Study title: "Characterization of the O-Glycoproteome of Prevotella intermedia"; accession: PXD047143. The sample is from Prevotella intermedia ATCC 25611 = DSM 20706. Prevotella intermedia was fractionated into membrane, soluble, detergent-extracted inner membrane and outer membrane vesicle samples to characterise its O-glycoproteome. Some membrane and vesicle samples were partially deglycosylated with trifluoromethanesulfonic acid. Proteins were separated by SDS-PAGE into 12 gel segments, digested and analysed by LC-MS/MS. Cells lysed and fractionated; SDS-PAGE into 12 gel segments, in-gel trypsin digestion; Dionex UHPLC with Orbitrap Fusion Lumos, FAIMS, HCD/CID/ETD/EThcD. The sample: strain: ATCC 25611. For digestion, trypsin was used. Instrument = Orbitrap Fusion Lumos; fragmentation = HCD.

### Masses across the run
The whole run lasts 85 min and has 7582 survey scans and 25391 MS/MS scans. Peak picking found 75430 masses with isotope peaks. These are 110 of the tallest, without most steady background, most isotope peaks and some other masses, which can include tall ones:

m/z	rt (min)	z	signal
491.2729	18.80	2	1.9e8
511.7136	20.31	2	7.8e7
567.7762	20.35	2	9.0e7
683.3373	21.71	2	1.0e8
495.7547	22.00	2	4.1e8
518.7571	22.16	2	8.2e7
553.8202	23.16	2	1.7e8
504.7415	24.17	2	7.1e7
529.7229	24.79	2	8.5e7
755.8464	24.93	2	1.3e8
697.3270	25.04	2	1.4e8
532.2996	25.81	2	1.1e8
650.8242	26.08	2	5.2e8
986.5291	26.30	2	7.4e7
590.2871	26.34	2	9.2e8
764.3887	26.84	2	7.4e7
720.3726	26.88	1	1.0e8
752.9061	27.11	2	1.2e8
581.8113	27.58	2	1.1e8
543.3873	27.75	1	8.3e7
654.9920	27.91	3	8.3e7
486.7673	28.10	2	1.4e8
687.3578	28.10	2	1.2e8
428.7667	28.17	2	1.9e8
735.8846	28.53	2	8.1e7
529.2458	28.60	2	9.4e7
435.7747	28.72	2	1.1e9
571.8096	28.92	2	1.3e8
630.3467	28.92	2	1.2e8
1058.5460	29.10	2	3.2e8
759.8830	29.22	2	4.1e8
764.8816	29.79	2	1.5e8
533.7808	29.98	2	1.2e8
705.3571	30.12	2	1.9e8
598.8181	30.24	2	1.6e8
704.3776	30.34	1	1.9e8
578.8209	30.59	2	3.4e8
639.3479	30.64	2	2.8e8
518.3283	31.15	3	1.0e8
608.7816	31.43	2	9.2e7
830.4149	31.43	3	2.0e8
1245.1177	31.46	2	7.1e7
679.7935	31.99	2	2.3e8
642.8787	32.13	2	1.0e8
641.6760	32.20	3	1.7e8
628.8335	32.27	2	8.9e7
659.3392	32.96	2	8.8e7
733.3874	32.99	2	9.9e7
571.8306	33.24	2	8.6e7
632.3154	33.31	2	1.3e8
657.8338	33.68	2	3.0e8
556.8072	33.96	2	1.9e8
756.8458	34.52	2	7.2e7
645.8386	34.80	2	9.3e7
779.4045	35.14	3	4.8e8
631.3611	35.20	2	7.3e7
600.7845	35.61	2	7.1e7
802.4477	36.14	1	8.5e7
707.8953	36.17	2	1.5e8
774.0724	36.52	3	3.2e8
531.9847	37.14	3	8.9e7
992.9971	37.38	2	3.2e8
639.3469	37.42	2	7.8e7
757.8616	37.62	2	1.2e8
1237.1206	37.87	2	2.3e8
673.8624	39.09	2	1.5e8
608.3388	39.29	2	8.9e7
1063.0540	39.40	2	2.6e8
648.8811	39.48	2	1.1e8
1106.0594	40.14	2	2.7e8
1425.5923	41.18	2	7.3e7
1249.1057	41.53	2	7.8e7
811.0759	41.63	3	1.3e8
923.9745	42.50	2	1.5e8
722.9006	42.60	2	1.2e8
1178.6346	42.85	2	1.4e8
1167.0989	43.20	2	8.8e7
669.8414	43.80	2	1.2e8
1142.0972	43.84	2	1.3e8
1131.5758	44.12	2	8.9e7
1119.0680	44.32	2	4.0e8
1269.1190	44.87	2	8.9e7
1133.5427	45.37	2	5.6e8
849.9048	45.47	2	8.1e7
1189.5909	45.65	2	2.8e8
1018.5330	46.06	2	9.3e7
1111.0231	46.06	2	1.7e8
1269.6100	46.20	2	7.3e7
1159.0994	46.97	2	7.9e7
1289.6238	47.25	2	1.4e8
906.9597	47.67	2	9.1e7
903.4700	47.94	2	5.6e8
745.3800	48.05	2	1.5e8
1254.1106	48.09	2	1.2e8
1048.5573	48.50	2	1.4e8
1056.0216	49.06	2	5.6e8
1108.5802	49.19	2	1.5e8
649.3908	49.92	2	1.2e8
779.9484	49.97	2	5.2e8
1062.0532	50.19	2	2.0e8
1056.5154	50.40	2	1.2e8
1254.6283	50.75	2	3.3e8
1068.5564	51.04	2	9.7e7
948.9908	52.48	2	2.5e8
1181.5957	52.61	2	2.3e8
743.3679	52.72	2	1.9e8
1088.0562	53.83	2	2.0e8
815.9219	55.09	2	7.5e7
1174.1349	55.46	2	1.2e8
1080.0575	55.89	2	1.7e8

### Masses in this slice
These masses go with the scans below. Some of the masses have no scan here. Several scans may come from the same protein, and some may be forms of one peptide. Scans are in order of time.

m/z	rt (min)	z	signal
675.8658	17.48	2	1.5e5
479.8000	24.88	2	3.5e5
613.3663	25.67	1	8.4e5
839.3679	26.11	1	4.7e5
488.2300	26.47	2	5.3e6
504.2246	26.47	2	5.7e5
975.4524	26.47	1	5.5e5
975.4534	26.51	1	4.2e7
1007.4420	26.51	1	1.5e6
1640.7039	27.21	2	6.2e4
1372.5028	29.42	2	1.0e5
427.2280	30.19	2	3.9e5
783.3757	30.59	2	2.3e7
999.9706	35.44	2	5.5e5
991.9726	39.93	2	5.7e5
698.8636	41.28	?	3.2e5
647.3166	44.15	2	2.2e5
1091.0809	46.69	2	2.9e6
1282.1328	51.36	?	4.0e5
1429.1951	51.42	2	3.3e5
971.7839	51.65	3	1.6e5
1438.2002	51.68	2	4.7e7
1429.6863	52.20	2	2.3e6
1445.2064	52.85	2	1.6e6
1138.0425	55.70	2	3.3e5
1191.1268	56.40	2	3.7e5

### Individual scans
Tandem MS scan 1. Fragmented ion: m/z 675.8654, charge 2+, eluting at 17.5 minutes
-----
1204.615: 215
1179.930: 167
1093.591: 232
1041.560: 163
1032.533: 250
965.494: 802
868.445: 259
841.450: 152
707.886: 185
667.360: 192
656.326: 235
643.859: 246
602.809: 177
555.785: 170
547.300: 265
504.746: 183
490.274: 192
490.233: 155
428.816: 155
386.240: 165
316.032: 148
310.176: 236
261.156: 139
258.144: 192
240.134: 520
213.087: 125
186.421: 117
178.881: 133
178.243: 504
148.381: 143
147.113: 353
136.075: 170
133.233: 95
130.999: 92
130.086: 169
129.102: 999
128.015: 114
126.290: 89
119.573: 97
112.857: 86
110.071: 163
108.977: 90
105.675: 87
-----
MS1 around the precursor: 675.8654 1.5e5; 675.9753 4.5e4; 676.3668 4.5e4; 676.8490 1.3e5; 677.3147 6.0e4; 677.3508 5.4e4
Ions assigned: 129.102: y1-H2O | 965.494: y9 | 240.134: b2-H2O | 147.113: y1 | 547.300: y10++ | 868.445: y8 | 310.176: y2 | 1093.591: y10 | 1204.615: b11 | 667.360: prec-NH3++ | 258.144: b2 | 602.809: b11++ | 136.075: Imm-Y | 130.086: y1-NH3 | 386.240: b3 | 1041.560: b10 | 841.450: b8
Proposed peptide: KEKPAGTETVYK
Confidence: 99%

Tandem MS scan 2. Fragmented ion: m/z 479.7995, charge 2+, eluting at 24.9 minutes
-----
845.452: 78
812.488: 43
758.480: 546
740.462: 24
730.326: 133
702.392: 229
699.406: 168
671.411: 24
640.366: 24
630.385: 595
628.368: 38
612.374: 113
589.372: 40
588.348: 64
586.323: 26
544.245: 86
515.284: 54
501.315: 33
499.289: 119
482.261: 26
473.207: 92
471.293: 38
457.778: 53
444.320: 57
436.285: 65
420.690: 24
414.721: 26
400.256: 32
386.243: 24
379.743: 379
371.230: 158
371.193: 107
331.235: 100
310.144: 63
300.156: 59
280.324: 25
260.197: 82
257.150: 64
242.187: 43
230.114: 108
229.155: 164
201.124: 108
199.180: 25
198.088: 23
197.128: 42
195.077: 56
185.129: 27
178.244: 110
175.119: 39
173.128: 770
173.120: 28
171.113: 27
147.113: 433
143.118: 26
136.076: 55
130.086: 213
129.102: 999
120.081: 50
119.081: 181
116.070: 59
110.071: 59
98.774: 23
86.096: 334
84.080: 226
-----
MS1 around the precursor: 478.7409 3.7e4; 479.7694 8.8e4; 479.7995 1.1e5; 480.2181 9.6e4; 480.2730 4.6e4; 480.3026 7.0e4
Ions assigned: 129.102: y1-H2O | 173.128: a2 | 630.385: y6 | 758.480: y7 | 147.113: y1 | 379.743: y7++ | 86.096: Imm-L/I | 84.080: Imm-K-NH3 | 130.086: y1-NH3 | 699.406: b7 | 371.230: y7-NH3++ | 612.374: y6-H2O | 201.124: b2 | 371.193: int. GEIA | 331.235: y3 | 260.197: y2 | 436.285: y8++ | 300.156: int. GEI | 444.320: y4 | 515.284: b5 | 812.488: b8 | 242.187: y2-H2O | 628.368: b6 | 471.293: prec-NH3++ | 185.129: int. IA | 386.243: b4 | 671.411: a7 | 740.462: y7-H2O
Proposed peptide: SLKGEIALK
Confidence: 99%

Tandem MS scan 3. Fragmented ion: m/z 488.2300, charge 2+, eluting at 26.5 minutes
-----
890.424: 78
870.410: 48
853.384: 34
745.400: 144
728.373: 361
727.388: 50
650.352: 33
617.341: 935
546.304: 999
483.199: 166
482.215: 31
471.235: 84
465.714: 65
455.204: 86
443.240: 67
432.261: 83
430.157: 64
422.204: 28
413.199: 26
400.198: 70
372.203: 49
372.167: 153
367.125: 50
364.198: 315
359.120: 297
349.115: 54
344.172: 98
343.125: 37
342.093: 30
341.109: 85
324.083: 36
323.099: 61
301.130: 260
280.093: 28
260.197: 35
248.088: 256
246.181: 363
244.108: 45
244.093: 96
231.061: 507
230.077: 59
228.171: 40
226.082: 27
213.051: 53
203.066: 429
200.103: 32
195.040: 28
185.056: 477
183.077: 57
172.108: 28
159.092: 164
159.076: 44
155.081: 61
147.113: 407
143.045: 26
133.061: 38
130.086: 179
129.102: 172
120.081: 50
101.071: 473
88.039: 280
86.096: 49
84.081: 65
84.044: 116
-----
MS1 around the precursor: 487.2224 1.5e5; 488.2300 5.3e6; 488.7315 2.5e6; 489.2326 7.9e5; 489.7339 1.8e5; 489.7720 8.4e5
Ions assigned: 546.304: y5 | 617.341: y6 | 231.061: b2 | 101.071: Imm-Q | 203.066: a2 | 147.113: y1 | 246.181: y2 | 728.373: y7-NH3 | 359.120: b3 | 88.039: a1 | 301.130: int. GGW | 130.086: y1-NH3 | 129.102: y1-H2O | 159.092: Imm-W | 372.167: int. AGGW | 745.400: y7 | 84.044: Imm-Q-NH3 | 244.093: int. DQ | 341.109: b3-H2O | 432.261: y3 | 400.198: int. GGWV | 84.081: Imm-K-NH3 | 430.157: b4 | 213.051: b2-H2O | 244.108: int. GW | 228.171: y2-H2O | 200.103: int. QA | 342.093: b3-NH3 | 172.108: int. QA-CO | 422.204: y8-NH3++
Proposed peptide: DDQAGGWVK
Confidence: 99%

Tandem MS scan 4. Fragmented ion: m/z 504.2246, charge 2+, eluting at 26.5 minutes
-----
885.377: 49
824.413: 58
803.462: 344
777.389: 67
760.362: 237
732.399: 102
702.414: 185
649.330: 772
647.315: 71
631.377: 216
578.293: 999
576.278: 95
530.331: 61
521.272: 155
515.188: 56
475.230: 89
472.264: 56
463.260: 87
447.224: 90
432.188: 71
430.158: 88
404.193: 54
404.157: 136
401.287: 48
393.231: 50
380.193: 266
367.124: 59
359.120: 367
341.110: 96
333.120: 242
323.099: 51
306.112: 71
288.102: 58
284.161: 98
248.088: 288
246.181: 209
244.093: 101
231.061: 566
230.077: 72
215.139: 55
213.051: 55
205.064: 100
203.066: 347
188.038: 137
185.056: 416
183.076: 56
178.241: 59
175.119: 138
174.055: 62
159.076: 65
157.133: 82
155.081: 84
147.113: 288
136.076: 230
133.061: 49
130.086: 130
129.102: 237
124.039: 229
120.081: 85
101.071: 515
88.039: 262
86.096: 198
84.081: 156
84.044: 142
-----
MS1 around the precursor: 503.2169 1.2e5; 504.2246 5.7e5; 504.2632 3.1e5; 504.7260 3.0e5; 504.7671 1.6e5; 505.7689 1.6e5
Relative to scan 3, this peptide measures about 31.99 Da heavier. Recurring here: scan 3's b2, b3, b4, y1 and y2. Shifted by that mass: scan 3's y5 to 578.293, y6 to 649.330, y7 to 777.389.
Ions assigned: 578.293: y5 | 649.330: y6 | 231.061: b2 | 101.071: Imm-Q | 359.120: b3 | 203.066: a2 | 147.113: y1 | 88.039: a1 | 333.120: int. GGW(+31.99) | 129.102: y1-H2O | 760.362: y7-NH3 | 246.181: y2 | 84.081: Imm-K-NH3 | 521.272: y4 | 84.044: Imm-Q-NH3 | 404.157: int. AGGW(+31.99) | 130.086: y1-NH3 | 244.093: int. DQ | 341.110: b3-H2O | 447.224: y3-NH3 | 430.158: b4 | 432.188: int. GGW(+31.99)V | 777.389: y7 | 213.051: b2-H2O
Proposed peptide: DDQAGGW(+31.99)VK
Confidence: 90%

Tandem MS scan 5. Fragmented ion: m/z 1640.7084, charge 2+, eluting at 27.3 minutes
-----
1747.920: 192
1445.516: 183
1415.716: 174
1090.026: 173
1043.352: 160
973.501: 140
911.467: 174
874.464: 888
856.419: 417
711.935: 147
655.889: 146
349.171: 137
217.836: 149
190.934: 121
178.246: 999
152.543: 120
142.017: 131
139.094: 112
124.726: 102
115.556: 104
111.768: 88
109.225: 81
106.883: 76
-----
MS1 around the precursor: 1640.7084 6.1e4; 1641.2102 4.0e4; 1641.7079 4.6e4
Ions assigned: no assignments
Proposed peptide: unknown

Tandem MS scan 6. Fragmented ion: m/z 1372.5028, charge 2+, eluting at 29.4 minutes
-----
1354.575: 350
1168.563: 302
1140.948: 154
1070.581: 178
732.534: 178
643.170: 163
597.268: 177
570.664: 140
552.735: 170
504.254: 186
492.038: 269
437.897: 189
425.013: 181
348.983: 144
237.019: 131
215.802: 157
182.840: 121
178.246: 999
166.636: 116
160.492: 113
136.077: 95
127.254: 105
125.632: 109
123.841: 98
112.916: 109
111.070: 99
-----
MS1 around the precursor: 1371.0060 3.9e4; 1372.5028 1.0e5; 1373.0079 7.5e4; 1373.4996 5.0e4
Ions assigned: no assignments
Proposed peptide: unassigned

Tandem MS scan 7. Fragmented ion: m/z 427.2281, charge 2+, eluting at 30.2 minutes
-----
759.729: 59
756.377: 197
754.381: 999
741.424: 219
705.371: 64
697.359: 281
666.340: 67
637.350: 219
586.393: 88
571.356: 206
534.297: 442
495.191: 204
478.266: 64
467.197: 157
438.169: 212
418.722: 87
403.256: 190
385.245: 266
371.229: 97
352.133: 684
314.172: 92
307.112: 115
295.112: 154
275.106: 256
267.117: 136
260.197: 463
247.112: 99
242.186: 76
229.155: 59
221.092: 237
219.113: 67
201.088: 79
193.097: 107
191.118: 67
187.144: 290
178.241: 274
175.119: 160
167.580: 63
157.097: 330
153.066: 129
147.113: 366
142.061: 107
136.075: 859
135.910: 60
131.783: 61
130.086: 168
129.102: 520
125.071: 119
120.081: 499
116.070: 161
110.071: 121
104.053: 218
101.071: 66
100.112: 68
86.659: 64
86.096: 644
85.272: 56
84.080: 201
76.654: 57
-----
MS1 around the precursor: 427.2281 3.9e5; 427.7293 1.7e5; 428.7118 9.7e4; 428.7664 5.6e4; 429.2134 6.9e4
Ions assigned: 754.381: y6 | 136.075: Imm-Y | 352.133: int. GYM | 86.096: Imm-L/I | 129.102: a2 | 260.197: y2 | 534.297: y4 | 147.113: y1 | 157.097: b2 | 697.359: y5 | 385.245: y3-H2O | 275.106: int. ME(+14.02) | 221.092: int. GY | 104.053: Imm-M | 438.169: int. YME(+14.02) | 495.191: int. GYME(+14.02) | 84.080: Imm-K-NH3 | 403.256: y3 | 130.086: y1-NH3 | 295.112: int. YM | 267.117: int. YM-CO | 193.097: int. GY-CO | 247.112: int. ME(+14.02)-CO | 242.186: y2-H2O
Proposed peptide: VGYME(+14.02)LK
Confidence: 90%

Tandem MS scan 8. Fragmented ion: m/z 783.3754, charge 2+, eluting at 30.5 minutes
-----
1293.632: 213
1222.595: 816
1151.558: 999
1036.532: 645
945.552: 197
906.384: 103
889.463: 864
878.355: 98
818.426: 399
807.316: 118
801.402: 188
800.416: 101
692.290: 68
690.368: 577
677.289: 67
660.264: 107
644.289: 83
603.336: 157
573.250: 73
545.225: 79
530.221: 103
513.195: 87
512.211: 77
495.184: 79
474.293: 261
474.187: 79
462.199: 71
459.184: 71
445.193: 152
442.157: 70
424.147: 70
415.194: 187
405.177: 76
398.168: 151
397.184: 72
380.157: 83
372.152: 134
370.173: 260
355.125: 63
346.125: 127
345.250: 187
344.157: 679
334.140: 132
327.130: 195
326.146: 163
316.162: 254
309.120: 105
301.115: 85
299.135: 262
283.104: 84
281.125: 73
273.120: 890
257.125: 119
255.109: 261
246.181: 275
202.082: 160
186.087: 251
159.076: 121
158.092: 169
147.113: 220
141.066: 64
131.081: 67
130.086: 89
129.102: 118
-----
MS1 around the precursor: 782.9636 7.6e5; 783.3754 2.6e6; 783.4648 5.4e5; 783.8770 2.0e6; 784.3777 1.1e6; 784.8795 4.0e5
Ions assigned: no assignments
Proposed peptide: none found

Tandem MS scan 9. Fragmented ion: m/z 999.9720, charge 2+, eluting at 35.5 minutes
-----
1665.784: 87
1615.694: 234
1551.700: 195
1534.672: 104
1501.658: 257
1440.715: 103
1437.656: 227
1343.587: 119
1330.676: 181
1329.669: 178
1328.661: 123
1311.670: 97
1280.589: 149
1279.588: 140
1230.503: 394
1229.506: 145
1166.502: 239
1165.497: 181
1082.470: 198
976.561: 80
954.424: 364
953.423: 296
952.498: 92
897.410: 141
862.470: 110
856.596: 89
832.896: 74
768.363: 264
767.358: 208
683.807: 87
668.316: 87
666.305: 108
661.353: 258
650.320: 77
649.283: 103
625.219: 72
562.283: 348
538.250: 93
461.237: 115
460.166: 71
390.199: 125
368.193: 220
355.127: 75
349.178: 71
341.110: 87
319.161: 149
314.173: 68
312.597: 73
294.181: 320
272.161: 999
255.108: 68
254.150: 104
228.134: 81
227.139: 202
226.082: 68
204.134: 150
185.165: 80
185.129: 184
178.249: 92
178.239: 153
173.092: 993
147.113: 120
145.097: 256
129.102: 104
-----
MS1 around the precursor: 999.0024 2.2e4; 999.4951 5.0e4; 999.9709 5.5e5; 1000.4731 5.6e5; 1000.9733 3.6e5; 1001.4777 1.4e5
Ions assigned: 272.161: b3 | 173.092: b2 | 294.181: y2 | 953.423: y8 | 145.097: a2 | 1166.502: y10-CH4SO 13C | 767.358: y6 | 1082.470: y9 | 1165.497: y10-CH4SO | 1229.506: y10 | 147.113: y1 | 666.305: y5 | 254.150: b3-H2O | 129.102: y1-H2O | 649.283: y5-NH3 | 538.250: y4
Proposed peptide: TAVLNGTIM(+15.99)EGETQEDFK
Confidence: 99%

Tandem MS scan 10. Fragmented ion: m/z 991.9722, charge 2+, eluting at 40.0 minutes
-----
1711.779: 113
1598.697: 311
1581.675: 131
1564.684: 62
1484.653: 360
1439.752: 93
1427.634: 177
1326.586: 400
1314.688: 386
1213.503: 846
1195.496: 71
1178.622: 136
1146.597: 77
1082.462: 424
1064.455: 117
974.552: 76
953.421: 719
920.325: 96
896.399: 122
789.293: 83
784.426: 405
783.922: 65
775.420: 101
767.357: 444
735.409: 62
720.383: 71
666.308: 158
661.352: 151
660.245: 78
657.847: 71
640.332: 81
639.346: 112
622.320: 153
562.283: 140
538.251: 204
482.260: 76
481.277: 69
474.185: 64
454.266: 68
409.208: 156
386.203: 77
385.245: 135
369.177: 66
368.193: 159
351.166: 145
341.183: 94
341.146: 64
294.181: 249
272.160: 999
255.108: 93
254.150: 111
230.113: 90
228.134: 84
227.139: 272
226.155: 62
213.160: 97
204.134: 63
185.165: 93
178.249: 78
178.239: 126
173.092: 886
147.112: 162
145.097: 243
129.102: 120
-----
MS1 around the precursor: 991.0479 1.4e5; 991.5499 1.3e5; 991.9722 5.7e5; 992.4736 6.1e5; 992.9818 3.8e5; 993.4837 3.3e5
Against scan 9, the neutral mass is about 16.00 Da lighter. Shared peaks include that scan's b3, y1, y2, y4, y5, y6, y8 and y9. Shifted by that mass: scan 9's y10 to 1213.503.
Ions assigned: 272.160: b3 | 173.092: b2 | 1213.503: y10 | 953.421: y8 | 767.357: y6 | 1082.462: y9 | 1326.586: y11 | 1484.653: y13 | 1598.697: y14 | 294.181: y2 | 145.097: a2 | 538.251: y4 | 1427.634: y12 | 147.112: y1 | 666.308: y5 | 409.208: y3 | 385.245: b4 | 1581.675: y14-NH3 | 896.399: y7 | 129.102: y1-H2O | 1064.455: y9-H2O | 1711.779: y15 | 639.346: b7-H2O | 254.150: b3-H2O | 213.160: int. VL | 185.165: int. VL-CO | 230.113: int. TQ | 228.134: int. LN | 640.332: b7-NH3 | 386.203: int. LNGT | 482.260: b5-NH3 | 1195.496: y10-H2O | 481.277: b5-H2O | 474.185: int. TQED
Proposed peptide: TAVLNGTIMEGETQEDFK
Confidence: 99%

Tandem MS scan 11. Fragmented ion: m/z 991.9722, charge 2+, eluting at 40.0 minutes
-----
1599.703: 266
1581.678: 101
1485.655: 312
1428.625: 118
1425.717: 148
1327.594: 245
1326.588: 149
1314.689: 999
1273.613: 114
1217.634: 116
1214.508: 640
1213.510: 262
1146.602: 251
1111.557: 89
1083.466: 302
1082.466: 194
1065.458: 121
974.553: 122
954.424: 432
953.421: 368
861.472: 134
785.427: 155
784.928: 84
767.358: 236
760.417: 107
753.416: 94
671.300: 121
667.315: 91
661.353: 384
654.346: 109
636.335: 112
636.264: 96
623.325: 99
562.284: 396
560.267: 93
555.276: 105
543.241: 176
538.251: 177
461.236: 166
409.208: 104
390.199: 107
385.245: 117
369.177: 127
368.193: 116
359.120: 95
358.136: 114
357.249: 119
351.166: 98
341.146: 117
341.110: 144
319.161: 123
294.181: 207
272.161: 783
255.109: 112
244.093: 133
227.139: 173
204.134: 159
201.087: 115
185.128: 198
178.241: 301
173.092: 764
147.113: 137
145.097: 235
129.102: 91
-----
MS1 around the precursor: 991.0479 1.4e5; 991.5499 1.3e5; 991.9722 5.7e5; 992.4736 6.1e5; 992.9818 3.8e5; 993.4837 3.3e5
The same precursor as scan 10 and at about the same time. Recurring here: that scan's y2, y3, y4, y6, y8, y9, y10 and y11.
Ions assigned: 272.161: b3 | 173.092: b2 | 954.424: y8 13C | 953.421: y8 | 1213.510: y10 | 767.358: y6 | 145.097: a2 | 294.181: y2 | 1082.466: y9 | 538.251: y4 | 1326.588: y11 | 147.113: y1 | 357.249: a4 | 385.245: b4 | 409.208: y3 | 1581.678: y14-NH3 | 753.416: b8-NH3 | 129.102: y1-H2O
Proposed peptide: TAVLNGTIMEGETQEDFK
Confidence: 99%

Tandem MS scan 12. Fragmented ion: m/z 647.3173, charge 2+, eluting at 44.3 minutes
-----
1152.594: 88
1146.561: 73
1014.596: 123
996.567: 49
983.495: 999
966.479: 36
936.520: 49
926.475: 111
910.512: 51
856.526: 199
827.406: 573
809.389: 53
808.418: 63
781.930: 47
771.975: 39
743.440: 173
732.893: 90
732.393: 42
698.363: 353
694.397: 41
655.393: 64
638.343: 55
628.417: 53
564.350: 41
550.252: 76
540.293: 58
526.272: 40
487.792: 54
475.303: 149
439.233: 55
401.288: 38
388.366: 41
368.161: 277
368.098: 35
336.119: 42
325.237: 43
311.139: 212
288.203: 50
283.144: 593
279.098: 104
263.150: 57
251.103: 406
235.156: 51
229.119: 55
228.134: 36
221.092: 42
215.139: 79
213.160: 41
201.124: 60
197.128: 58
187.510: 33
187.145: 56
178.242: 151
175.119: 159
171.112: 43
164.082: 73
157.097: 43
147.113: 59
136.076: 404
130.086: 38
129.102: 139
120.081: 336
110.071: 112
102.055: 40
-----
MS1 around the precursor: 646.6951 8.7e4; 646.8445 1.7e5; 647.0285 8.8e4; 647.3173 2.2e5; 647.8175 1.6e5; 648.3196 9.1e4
Ions assigned: 983.495: y9 | 283.144: a2 | 827.406: y7 | 136.076: Imm-Y | 698.363: y6 | 120.081: Imm-F | 368.161: b3 | 311.139: b2 | 175.119: y1 | 129.102: int. GV-CO | 926.475: y8 | 1146.561: y10 | 201.124: int. VE-CO | 540.293: y4 | 229.119: int. VE | 809.389: y7-H2O | 157.097: int. GV | 221.092: int. YG | 102.055: Imm-E
Proposed peptide: FYGVEGTAFFR
Confidence: 99%

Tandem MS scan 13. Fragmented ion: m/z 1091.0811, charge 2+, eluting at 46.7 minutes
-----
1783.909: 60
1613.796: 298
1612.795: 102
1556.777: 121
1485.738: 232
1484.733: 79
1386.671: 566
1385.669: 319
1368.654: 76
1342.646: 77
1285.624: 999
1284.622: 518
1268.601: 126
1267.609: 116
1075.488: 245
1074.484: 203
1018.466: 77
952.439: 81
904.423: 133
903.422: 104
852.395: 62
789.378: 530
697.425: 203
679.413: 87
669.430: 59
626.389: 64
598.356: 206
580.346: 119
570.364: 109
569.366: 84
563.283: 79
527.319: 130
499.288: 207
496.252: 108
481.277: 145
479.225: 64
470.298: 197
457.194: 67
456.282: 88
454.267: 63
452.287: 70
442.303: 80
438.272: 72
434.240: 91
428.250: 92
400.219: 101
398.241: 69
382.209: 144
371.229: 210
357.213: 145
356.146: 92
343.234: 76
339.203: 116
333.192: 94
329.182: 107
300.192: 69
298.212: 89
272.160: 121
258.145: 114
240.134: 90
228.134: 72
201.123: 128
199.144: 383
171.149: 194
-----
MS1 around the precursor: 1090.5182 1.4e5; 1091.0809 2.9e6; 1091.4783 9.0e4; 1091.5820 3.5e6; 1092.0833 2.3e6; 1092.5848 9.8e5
Ions assigned: 789.378: y6 | 1284.622: y11 | 199.144: b2 | 1385.669: y12 | 1075.488: y9 13C | 371.229: int. VTGL | 697.425: b8 | 1074.484: y9 | 171.149: a2 | 357.213: int. VVTG | 382.209: int. PLGN | 272.160: int. TGL | 258.145: int. VTG | 496.252: int. PLGNN | 329.182: int. TGLG | 903.422: y7 | 1612.795: y15 | 333.192: y2 | 356.146: int. PEE | 434.240: y3 | 240.134: int. VTG-H2O | 298.212: b3 | 456.282: b5 | 679.413: b8-H2O | 569.366: b6 | 1484.733: y13 | 563.283: y4 | 1368.654: y12-NH3 | 438.272: b5-H2O | 228.134: int. GLG | 300.192: int. VVT | 457.194: int. PEET | 626.389: b7 | 669.430: a8
Proposed peptide: VVVTGLGAVTPLGNNPEETWK
Confidence: 99%

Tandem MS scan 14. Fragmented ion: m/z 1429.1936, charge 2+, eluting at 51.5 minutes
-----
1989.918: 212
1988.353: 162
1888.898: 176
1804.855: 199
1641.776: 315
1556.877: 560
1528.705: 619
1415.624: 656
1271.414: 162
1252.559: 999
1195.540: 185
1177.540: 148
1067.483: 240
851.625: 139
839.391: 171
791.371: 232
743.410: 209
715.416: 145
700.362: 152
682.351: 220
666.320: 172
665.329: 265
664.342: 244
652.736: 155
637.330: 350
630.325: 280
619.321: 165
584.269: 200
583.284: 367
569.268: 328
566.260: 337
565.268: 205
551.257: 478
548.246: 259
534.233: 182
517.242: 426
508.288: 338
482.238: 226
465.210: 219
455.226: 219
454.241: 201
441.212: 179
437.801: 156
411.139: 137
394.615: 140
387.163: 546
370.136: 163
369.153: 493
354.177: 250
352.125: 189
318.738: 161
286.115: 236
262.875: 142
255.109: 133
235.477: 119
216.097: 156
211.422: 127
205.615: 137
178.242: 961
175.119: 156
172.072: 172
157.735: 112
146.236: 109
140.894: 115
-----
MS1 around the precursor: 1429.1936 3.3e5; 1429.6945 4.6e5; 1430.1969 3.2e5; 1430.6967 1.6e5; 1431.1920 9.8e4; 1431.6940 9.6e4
Ions assigned: 1252.559: y11 | 1415.624: y12 | 1528.705: y13 | 387.163: b4 | 369.153: b4-H2O | 517.242: int. PAGQY | 583.284: b6-H2O | 637.330: y5 | 508.288: y4 | 630.325: int. PAGQYI | 354.177: int. PAGQ | 1067.483: y9 | 286.115: b3 | 791.371: y7 | 482.238: b5-H2O | 682.351: b7-H2O | 1989.918: y17 | 584.269: b6-NH3 | 1804.855: y15 | 1195.540: y10 | 172.072: b2 | 619.321: y5-H2O | 370.136: b4-NH3 | 216.097: int. NT | 175.119: y1 | 700.362: b7
Proposed peptide: NGNTITVPAGQYILYGQFED(-18.01)GEYGIR
Confidence: 45%
Close rivals: NGNTITVPAGQYILYGQFEDGE(-18.01)YGIR (40%)
The peaks do not settle the modification site.

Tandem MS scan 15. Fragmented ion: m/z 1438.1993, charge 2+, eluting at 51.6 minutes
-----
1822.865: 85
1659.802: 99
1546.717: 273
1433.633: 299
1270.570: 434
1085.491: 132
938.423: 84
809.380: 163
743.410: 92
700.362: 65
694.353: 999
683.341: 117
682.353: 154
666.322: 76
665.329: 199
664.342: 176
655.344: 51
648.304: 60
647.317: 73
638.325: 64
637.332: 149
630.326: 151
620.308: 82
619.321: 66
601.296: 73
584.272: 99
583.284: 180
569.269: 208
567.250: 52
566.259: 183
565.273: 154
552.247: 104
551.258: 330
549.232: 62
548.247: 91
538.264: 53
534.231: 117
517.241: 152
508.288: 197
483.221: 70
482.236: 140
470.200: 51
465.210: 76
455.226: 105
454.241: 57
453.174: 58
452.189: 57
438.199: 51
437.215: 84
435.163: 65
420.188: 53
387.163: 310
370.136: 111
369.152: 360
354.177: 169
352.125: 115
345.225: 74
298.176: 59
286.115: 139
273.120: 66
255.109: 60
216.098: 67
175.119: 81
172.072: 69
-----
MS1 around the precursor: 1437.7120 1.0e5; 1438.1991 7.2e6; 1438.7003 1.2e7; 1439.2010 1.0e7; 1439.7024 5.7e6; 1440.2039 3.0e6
Ions assigned: 694.353: y6 | 1270.570: y11 | 369.152: b4-H2O | 387.163: b4 | 1433.633: y12 | 1546.717: y13 | 508.288: y4 | 583.284: b6-H2O | 354.177: int. PAGQ | 809.380: y7 | 682.353: b7-H2O | 517.241: int. PAGQY | 630.326: int. PAGQYI | 637.332: y5 | 482.236: b5-H2O | 286.115: b3 | 1085.491: y9 | 683.341: b7-NH3 | 370.136: b4-NH3 | 584.272: b6-NH3 | 1659.802: y14 | 1822.865: y15 | 938.423: y8 | 620.308: y5-NH3 | 175.119: y1 | 345.225: y3 | 601.296: b6 | 483.221: b5-NH3 | 172.072: b2 | 216.098: int. NT | 273.120: int. GNT | 619.321: y5-H2O | 700.362: b7 | 255.109: int. GNT-H2O | 298.176: int. TVP | 420.188: int. AGQY
Proposed peptide: NGNTITVPAGQYILYGQFEDGEYGIR
Confidence: 99%

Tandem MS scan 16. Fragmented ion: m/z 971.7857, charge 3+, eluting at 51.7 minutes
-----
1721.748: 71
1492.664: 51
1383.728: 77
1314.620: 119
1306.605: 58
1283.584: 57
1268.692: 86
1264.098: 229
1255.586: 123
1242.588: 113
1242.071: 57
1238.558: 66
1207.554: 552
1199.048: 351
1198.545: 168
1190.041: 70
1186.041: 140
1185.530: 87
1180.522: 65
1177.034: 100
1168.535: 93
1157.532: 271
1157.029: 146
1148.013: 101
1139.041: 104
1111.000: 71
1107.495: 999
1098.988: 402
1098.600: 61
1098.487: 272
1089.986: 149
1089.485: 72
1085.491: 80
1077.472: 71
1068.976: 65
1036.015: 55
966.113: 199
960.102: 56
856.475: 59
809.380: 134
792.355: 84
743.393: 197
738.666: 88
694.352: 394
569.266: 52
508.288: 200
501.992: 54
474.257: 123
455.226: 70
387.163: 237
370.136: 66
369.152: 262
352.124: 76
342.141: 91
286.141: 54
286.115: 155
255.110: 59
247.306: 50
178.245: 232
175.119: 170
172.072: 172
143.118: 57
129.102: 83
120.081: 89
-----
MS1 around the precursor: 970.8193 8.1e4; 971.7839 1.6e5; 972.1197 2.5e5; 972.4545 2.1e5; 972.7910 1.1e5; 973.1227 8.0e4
Ions assigned: 1107.495: y19++ | 1207.554: y21++ | 1098.988: y19-NH3++ | 694.352: y6 | 1199.048: y21-NH3++ | 1098.487: y19-H2O++ | 1157.532: y20++ 13C | 369.152: b4-H2O | 387.163: b4 | 1264.098: y22++ | 508.288: y4 | 966.113: prec-NH3+++ | 172.072: b2 | 175.119: y1 | 1198.545: y21-H2O++ | 286.115: b3 | 1157.029: y20++ | 809.380: y7 | 1255.586: y22-NH3++ | 1314.620: y23++ | 120.081: Imm-F | 792.355: y7-NH3 | 370.136: b4-NH3
Proposed peptide: NGNTITVPAGQYILYGQFEDGEYGIR + a potassium ion in place of a proton (+37.956 Da) (site open)
Confidence: 40%
Close rivals: something unlisted (60%)

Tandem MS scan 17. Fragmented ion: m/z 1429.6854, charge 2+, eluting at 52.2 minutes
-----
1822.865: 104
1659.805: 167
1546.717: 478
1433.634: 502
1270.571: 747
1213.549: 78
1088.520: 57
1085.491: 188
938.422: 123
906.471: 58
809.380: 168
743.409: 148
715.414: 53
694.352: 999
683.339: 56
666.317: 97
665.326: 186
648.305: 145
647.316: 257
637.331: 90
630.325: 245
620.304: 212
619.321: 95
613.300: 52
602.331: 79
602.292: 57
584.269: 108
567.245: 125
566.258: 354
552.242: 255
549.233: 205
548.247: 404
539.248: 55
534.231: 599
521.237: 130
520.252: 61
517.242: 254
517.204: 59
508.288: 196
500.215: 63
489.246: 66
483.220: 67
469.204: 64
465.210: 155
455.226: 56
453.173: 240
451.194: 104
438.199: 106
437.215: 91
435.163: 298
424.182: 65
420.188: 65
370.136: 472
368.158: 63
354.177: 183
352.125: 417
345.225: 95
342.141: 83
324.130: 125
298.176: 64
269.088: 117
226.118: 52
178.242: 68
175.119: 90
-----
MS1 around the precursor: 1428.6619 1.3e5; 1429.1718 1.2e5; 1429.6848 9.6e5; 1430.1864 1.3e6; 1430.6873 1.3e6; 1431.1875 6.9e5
Ions assigned: 694.352: y6 | 1270.571: y11 | 1433.634: y12 | 1546.717: y13 | 370.136: b4 | 352.125: b4-H2O | 566.258: b6-H2O | 517.242: int. PAGQY | 630.325: int. PAGQYI | 620.304: y5-NH3 | 508.288: y4 | 1085.491: y9 | 665.326: b7-H2O | 354.177: int. PAGQ | 809.380: y7 | 1659.805: y14 | 465.210: b5-H2O | 567.245: b6-NH3 | 938.422: y8 | 269.088: b3 | 584.269: b6 | 1822.865: y15 | 619.321: y5-H2O | 345.225: y3 | 637.331: y5 | 175.119: y1 | 342.141: a4 | 1213.549: y10 | 483.220: b5 | 420.188: int. AGQY | 298.176: int. TVP | 1088.520: y19++ | 455.226: a5 | 683.339: b7 | 226.118: int. PAG
Proposed peptide: N(-17.03)GNTITVPAGQYILYGQFEDGEYGIR
Confidence: 35%
Close rivals: NGN(-17.03)TITVPAGQYILYGQFEDGEYGIR (35%); something unlisted (30%)
The peaks do not settle the modification site.

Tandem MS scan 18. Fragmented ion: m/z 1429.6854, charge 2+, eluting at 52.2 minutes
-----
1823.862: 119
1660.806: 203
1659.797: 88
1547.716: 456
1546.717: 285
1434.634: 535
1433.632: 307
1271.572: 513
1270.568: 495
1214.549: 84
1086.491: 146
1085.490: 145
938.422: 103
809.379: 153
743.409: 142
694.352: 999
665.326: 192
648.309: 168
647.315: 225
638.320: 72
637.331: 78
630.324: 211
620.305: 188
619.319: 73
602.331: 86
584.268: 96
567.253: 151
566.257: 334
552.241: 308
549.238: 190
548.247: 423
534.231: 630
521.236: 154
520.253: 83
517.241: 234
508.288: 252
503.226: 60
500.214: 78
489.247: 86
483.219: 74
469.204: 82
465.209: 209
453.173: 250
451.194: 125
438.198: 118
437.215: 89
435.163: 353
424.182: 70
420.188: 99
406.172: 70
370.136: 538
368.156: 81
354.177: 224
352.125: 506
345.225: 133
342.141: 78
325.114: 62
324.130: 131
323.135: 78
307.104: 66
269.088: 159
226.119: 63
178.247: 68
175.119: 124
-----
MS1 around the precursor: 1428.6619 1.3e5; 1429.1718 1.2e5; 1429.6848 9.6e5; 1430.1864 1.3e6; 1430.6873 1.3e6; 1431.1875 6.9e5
Ions assigned: 694.352: y6 | 370.136: b4 | 1434.634: y12 13C | 1271.572: y11 13C | 352.125: b4-H2O | 1270.568: y11 | 1547.716: y13 13C | 566.257: b6-H2O | 1433.632: y12 | 1546.717: y13 | 508.288: y4 | 517.241: int. PAGQY | 354.177: int. PAGQ | 630.324: int. PAGQYI | 465.209: b5-H2O | 665.326: b7-H2O | 620.305: y5-NH3 | 269.088: b3 | 809.379: y7 | 1086.491: y9 13C | 1085.490: y9 | 345.225: y3 | 175.119: y1 | 938.422: y8 | 420.188: int. AGQY | 584.268: b6 | 1659.797: y14 | 342.141: a4 | 637.331: y5 | 483.219: b5 | 619.319: y5-H2O | 226.119: int. PAG
Proposed peptide: N(-17.03)GNTITVPAGQYILYGQFEDGEYGIR
Confidence: 35%
Close rivals: NGN(-17.03)TITVPAGQYILYGQFEDGEYGIR (35%); something unlisted (30%)
The peaks do not settle the modification site.

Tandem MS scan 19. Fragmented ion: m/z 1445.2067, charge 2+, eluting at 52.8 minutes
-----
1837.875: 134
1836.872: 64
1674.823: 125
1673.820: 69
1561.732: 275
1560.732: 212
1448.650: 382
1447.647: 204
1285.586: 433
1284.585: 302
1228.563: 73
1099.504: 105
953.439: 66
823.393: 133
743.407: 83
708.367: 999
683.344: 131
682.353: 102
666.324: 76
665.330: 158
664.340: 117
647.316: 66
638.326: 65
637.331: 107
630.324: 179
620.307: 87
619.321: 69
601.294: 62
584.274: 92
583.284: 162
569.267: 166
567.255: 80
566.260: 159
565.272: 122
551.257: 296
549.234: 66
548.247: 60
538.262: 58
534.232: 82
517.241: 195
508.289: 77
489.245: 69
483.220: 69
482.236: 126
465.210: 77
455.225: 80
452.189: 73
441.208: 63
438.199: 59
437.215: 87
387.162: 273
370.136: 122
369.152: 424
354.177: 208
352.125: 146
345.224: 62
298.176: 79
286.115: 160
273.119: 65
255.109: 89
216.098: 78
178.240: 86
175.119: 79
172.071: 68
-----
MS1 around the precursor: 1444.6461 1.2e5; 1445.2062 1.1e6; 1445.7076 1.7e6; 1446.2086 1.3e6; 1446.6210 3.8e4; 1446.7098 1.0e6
Against scan 15, this peptide measures about 14.01 Da heavier. Shared peaks include scan 15's b2, b3, b4, b6, y1, y3 and y4. Moved by the same mass: that scan's y6 to 708.367, y7 to 823.393, y9 to 1099.504, y11 to 1284.585, y12 to 1447.647.
Ions assigned: 708.367: y6 | 1285.586: y11 13C | 369.152: b4-H2O | 1284.585: y11 | 1561.732: y13 13C | 387.162: b4 | 1560.732: y13 | 354.177: int. PAGQ | 1447.647: y12 | 517.241: int. PAGQY | 630.324: int. PAGQYI | 583.284: b6-H2O | 286.115: b3 | 1837.875: y15 13C | 823.393: y7 | 482.236: b5-H2O | 1674.823: y14 13C | 370.136: b4-NH3 | 1099.504: y9 | 682.353: b7-H2O | 255.109: int. GNT-H2O | 298.176: int. TVP | 175.119: y1 | 216.098: int. NT | 508.289: y4 | 1673.820: y14 | 483.220: b5-NH3 | 172.071: b2 | 273.119: int. GNT | 1836.872: y15 | 601.294: b6 | 345.224: y3
Proposed peptide: NGNTITVPAGQYILYGQFEDGE(+14.02)YGIR
Confidence: 60%
Close rivals: something unlisted (40%)

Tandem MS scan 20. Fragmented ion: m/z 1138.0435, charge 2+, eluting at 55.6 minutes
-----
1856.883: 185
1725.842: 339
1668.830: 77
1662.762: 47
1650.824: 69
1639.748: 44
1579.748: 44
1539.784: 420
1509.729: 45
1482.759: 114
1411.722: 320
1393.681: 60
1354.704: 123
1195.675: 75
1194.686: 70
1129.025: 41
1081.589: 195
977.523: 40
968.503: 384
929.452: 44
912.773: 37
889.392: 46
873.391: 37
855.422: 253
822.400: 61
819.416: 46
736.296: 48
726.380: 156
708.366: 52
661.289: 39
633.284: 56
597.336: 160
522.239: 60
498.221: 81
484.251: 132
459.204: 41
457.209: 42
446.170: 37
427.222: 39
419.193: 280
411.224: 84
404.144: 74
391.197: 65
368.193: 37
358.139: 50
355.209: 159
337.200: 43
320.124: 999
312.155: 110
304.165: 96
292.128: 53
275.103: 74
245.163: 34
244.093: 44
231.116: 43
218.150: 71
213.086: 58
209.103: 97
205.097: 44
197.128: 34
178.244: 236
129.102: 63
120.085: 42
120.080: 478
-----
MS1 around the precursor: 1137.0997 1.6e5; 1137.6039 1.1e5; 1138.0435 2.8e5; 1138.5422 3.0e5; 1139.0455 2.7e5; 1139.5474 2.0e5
Ions assigned: 320.124: b3 | 120.080: Imm-F | 1539.784: y14 | 968.503: y8 | 1725.842: y16 | 1411.722: y12 | 419.193: b4 | 855.422: y7 | 1081.589: y9 | 1856.883: y17 | 597.336: y5 | 355.209: y3 | 726.380: y6 | 484.251: y4 | 1354.704: y11 | 1482.759: y13 | 209.103: int. HA | 304.165: int. GFV | 1668.830: y15 | 218.150: y2 | 1650.824: y15-H2O | 391.197: a4 | 129.102: y1-H2O | 292.128: a3 | 708.366: y6-H2O | 736.296: b7 | 205.097: int. GF | 244.093: int. GEG | 337.200: y3-H2O | 231.116: int. VM | 1129.025: prec-H2O++
Proposed peptide: DGFVMGEGAGC(+57.02)LILEELEHAK
Confidence: 99%

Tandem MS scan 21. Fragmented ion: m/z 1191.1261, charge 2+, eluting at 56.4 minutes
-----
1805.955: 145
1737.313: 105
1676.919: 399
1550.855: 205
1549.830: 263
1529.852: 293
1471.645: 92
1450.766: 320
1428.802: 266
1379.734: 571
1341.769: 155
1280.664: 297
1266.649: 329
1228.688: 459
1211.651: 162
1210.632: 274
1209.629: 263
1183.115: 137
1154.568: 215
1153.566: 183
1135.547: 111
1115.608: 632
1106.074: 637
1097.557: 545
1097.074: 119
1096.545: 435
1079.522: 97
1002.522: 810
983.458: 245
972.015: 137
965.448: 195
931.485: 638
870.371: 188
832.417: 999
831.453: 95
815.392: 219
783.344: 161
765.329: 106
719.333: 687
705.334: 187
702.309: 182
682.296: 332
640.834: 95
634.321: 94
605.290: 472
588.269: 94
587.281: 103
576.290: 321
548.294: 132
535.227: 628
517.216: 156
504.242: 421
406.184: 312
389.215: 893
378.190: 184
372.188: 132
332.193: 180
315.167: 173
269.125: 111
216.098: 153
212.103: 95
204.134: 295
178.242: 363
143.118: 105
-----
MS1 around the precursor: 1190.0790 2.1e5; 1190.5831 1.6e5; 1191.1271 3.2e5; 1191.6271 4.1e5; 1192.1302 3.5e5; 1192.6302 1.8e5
Ions assigned: 832.417: y8 | 389.215: y4 | 1002.522: y10 | 719.333: y7 | 931.485: y9 | 1106.074: y21++ | 1115.608: y11 | 535.227: int. PNGHE | 1379.734: b13 | 1097.557: y21-NH3++ | 605.290: y6 | 1228.688: y12 | 504.242: y5 | 1676.919: y16 | 682.296: int. PNGHEF | 1266.649: b12 | 576.290: b6 | 1450.766: b14 | 406.184: int. PNGH | 204.134: y2 | 1529.852: y15 | 1428.802: y14 | 1549.830: b15 | 815.392: y8-NH3 | 1154.568: b11 13C | 705.334: b7 | 1153.566: b11 | 702.309: y7-NH3 | 332.193: y3 | 315.167: y3-NH3 | 1341.769: y13 | 216.098: int. NT | 1805.955: y17 | 972.015: y18++ | 548.294: a6 | 372.188: y4-NH3 | 1097.074: y21-H2O++ | 269.125: int. PNG | 1135.547: b11-H2O | 143.118: a2 | 587.281: y6-H2O | 212.103: int. PN
Proposed peptide: GIPNGHEFTSLLLAVLNTDGQGK
Confidence: 99%

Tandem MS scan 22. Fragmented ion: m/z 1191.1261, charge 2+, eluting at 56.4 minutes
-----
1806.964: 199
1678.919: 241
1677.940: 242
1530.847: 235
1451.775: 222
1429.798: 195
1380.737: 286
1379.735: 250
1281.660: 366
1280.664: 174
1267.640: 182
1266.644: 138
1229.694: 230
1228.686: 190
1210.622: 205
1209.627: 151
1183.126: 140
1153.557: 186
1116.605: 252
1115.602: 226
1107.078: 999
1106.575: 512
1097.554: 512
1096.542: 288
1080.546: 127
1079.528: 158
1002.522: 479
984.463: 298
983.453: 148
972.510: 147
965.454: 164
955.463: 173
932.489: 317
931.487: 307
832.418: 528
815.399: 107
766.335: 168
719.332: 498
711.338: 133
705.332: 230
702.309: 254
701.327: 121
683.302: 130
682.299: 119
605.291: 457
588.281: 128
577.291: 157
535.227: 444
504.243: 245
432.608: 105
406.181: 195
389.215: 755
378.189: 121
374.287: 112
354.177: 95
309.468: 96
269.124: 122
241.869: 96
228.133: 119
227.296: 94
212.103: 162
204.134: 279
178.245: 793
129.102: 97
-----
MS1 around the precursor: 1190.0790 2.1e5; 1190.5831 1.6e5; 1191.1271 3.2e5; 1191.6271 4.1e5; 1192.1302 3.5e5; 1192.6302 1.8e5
Same precursor as scan 21 and at about the same time. The peaks in common include scan 21's y5, y6, y7, y8, y9, y10, y11 and y12.
Ions assigned: 389.215: y4 | 832.418: y8 | 1097.554: y21-NH3++ | 719.332: y7 | 1002.522: y10 | 605.291: y6 | 535.227: int. PNGHE | 932.489: y9 13C | 931.487: y9 | 1380.737: b13 13C | 204.134: y2 | 702.309: y7-NH3 | 1116.605: y11 13C | 1379.735: b13 | 504.243: y5 | 1229.694: y12 13C | 705.332: b7 | 1115.602: y11 | 406.181: int. PNGH | 1228.686: y12 | 1153.557: b11 | 1267.640: b12 13C | 577.291: b11++ | 1266.644: b12 | 269.124: int. PNG | 701.327: y7-H2O | 682.299: int. PNGHEF | 815.399: y8-NH3 | 129.102: y1-H2O
Proposed peptide: GIPNGHEFTSLLLAVLNTDGQGK
Confidence: 99%

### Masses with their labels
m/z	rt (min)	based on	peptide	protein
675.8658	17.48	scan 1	KEKPAGTETVYK	Lipocalin-like domain-containing protein (A0A2G8IAY5)
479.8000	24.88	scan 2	SLKGEIALK	ahpF
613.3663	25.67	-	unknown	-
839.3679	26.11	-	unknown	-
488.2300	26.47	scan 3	DDQAGGWVK	Lipocalin-like domain-containing protein (A0A2G8IAY5)
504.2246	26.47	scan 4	DDQAGGW(+31.99)VK	Lipocalin-like domain-containing protein (A0A2G8IAY5)
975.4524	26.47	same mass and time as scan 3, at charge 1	DDQAGGWVK	Lipocalin-like domain-containing protein (A0A2G8IAY5)
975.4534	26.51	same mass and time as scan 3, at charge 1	DDQAGGWVK	Lipocalin-like domain-containing protein (A0A2G8IAY5)
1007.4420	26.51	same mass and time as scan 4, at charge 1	DDQAGGW(+31.99)VK	Lipocalin-like domain-containing protein (A0A2G8IAY5)
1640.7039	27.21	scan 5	unknown	-
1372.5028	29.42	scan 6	unknown	-
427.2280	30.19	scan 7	VGYME(+14.02)LK	Lipocalin-like domain-containing protein (A0A2G8IAY5)
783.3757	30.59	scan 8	unknown	-
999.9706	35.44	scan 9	TAVLNGTIM(+15.99)EGETQEDFK	Lipocalin-like domain-containing protein (A0A2G8IAY5)
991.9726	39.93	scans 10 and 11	TAVLNGTIMEGETQEDFK	Lipocalin-like domain-containing protein (A0A2G8IAY5)
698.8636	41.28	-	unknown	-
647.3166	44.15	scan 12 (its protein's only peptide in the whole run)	FYGVEGTAFFR	ATP-grasp domain-containing protein (A0AAJ3RQD9) (rests on one peptide)
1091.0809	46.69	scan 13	VVVTGLGAVTPLGNNPEETWK	fabF
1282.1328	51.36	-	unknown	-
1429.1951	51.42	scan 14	NGNTITVPAGQYILYGQFED(-18.01)GEYGIR (site uncertain)	Lipocalin-like domain-containing protein (A0A2G8IAY5)
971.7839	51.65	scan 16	NGNTITVPAGQYILYGQFEDGEYGIR and a potassium ion in place of a proton (+37.956 Da), position not fixed by the fragments (only a guess)	Lipocalin-like domain-containing protein (A0A2G8IAY5), if the peptide is right
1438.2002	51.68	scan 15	NGNTITVPAGQYILYGQFEDGEYGIR	Lipocalin-like domain-containing protein (A0A2G8IAY5)
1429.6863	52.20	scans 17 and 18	N(-17.03)GNTITVPAGQYILYGQFEDGEYGIR (only a guess)	Lipocalin-like domain-containing protein (A0A2G8IAY5), if the peptide is right
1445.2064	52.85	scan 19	NGNTITVPAGQYILYGQFEDGE(+14.02)YGIR (uncertain)	Lipocalin-like domain-containing protein (A0A2G8IAY5), if the peptide is right
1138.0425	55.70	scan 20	DGFVMGEGAGC(+57.02)LILEELEHAK	fabF
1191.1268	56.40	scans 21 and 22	GIPNGHEFTSLLLAVLNTDGQGK	ahpF

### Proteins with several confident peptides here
- Scans 1, 3, 4, 7, 9, 10, 11, 14 and 15: 5 peptides of Lipocalin-like domain-containing protein (CTI18_04615, A0A2G8IAY5). These scans cover residues 27-38, 95-103, 107-139 and 158-175 of its 256 residues. Scans 16, 17, 18 and 19 may belong here too.
- Scans 2, 21 and 22: 2 peptides of Alkyl hydroperoxide reductase subunit F (ahpF, A0A424ZBG9). These scans cover residues 80-102 and 115-123 of its 519 residues.
- Scans 13 and 20: 2 peptides of 3-oxoacyl-[acyl-carrier-protein] synthase 2 (fabF, A0A2D3LI89). These scans cover residues 6-26 and 230-250 of its 420 residues.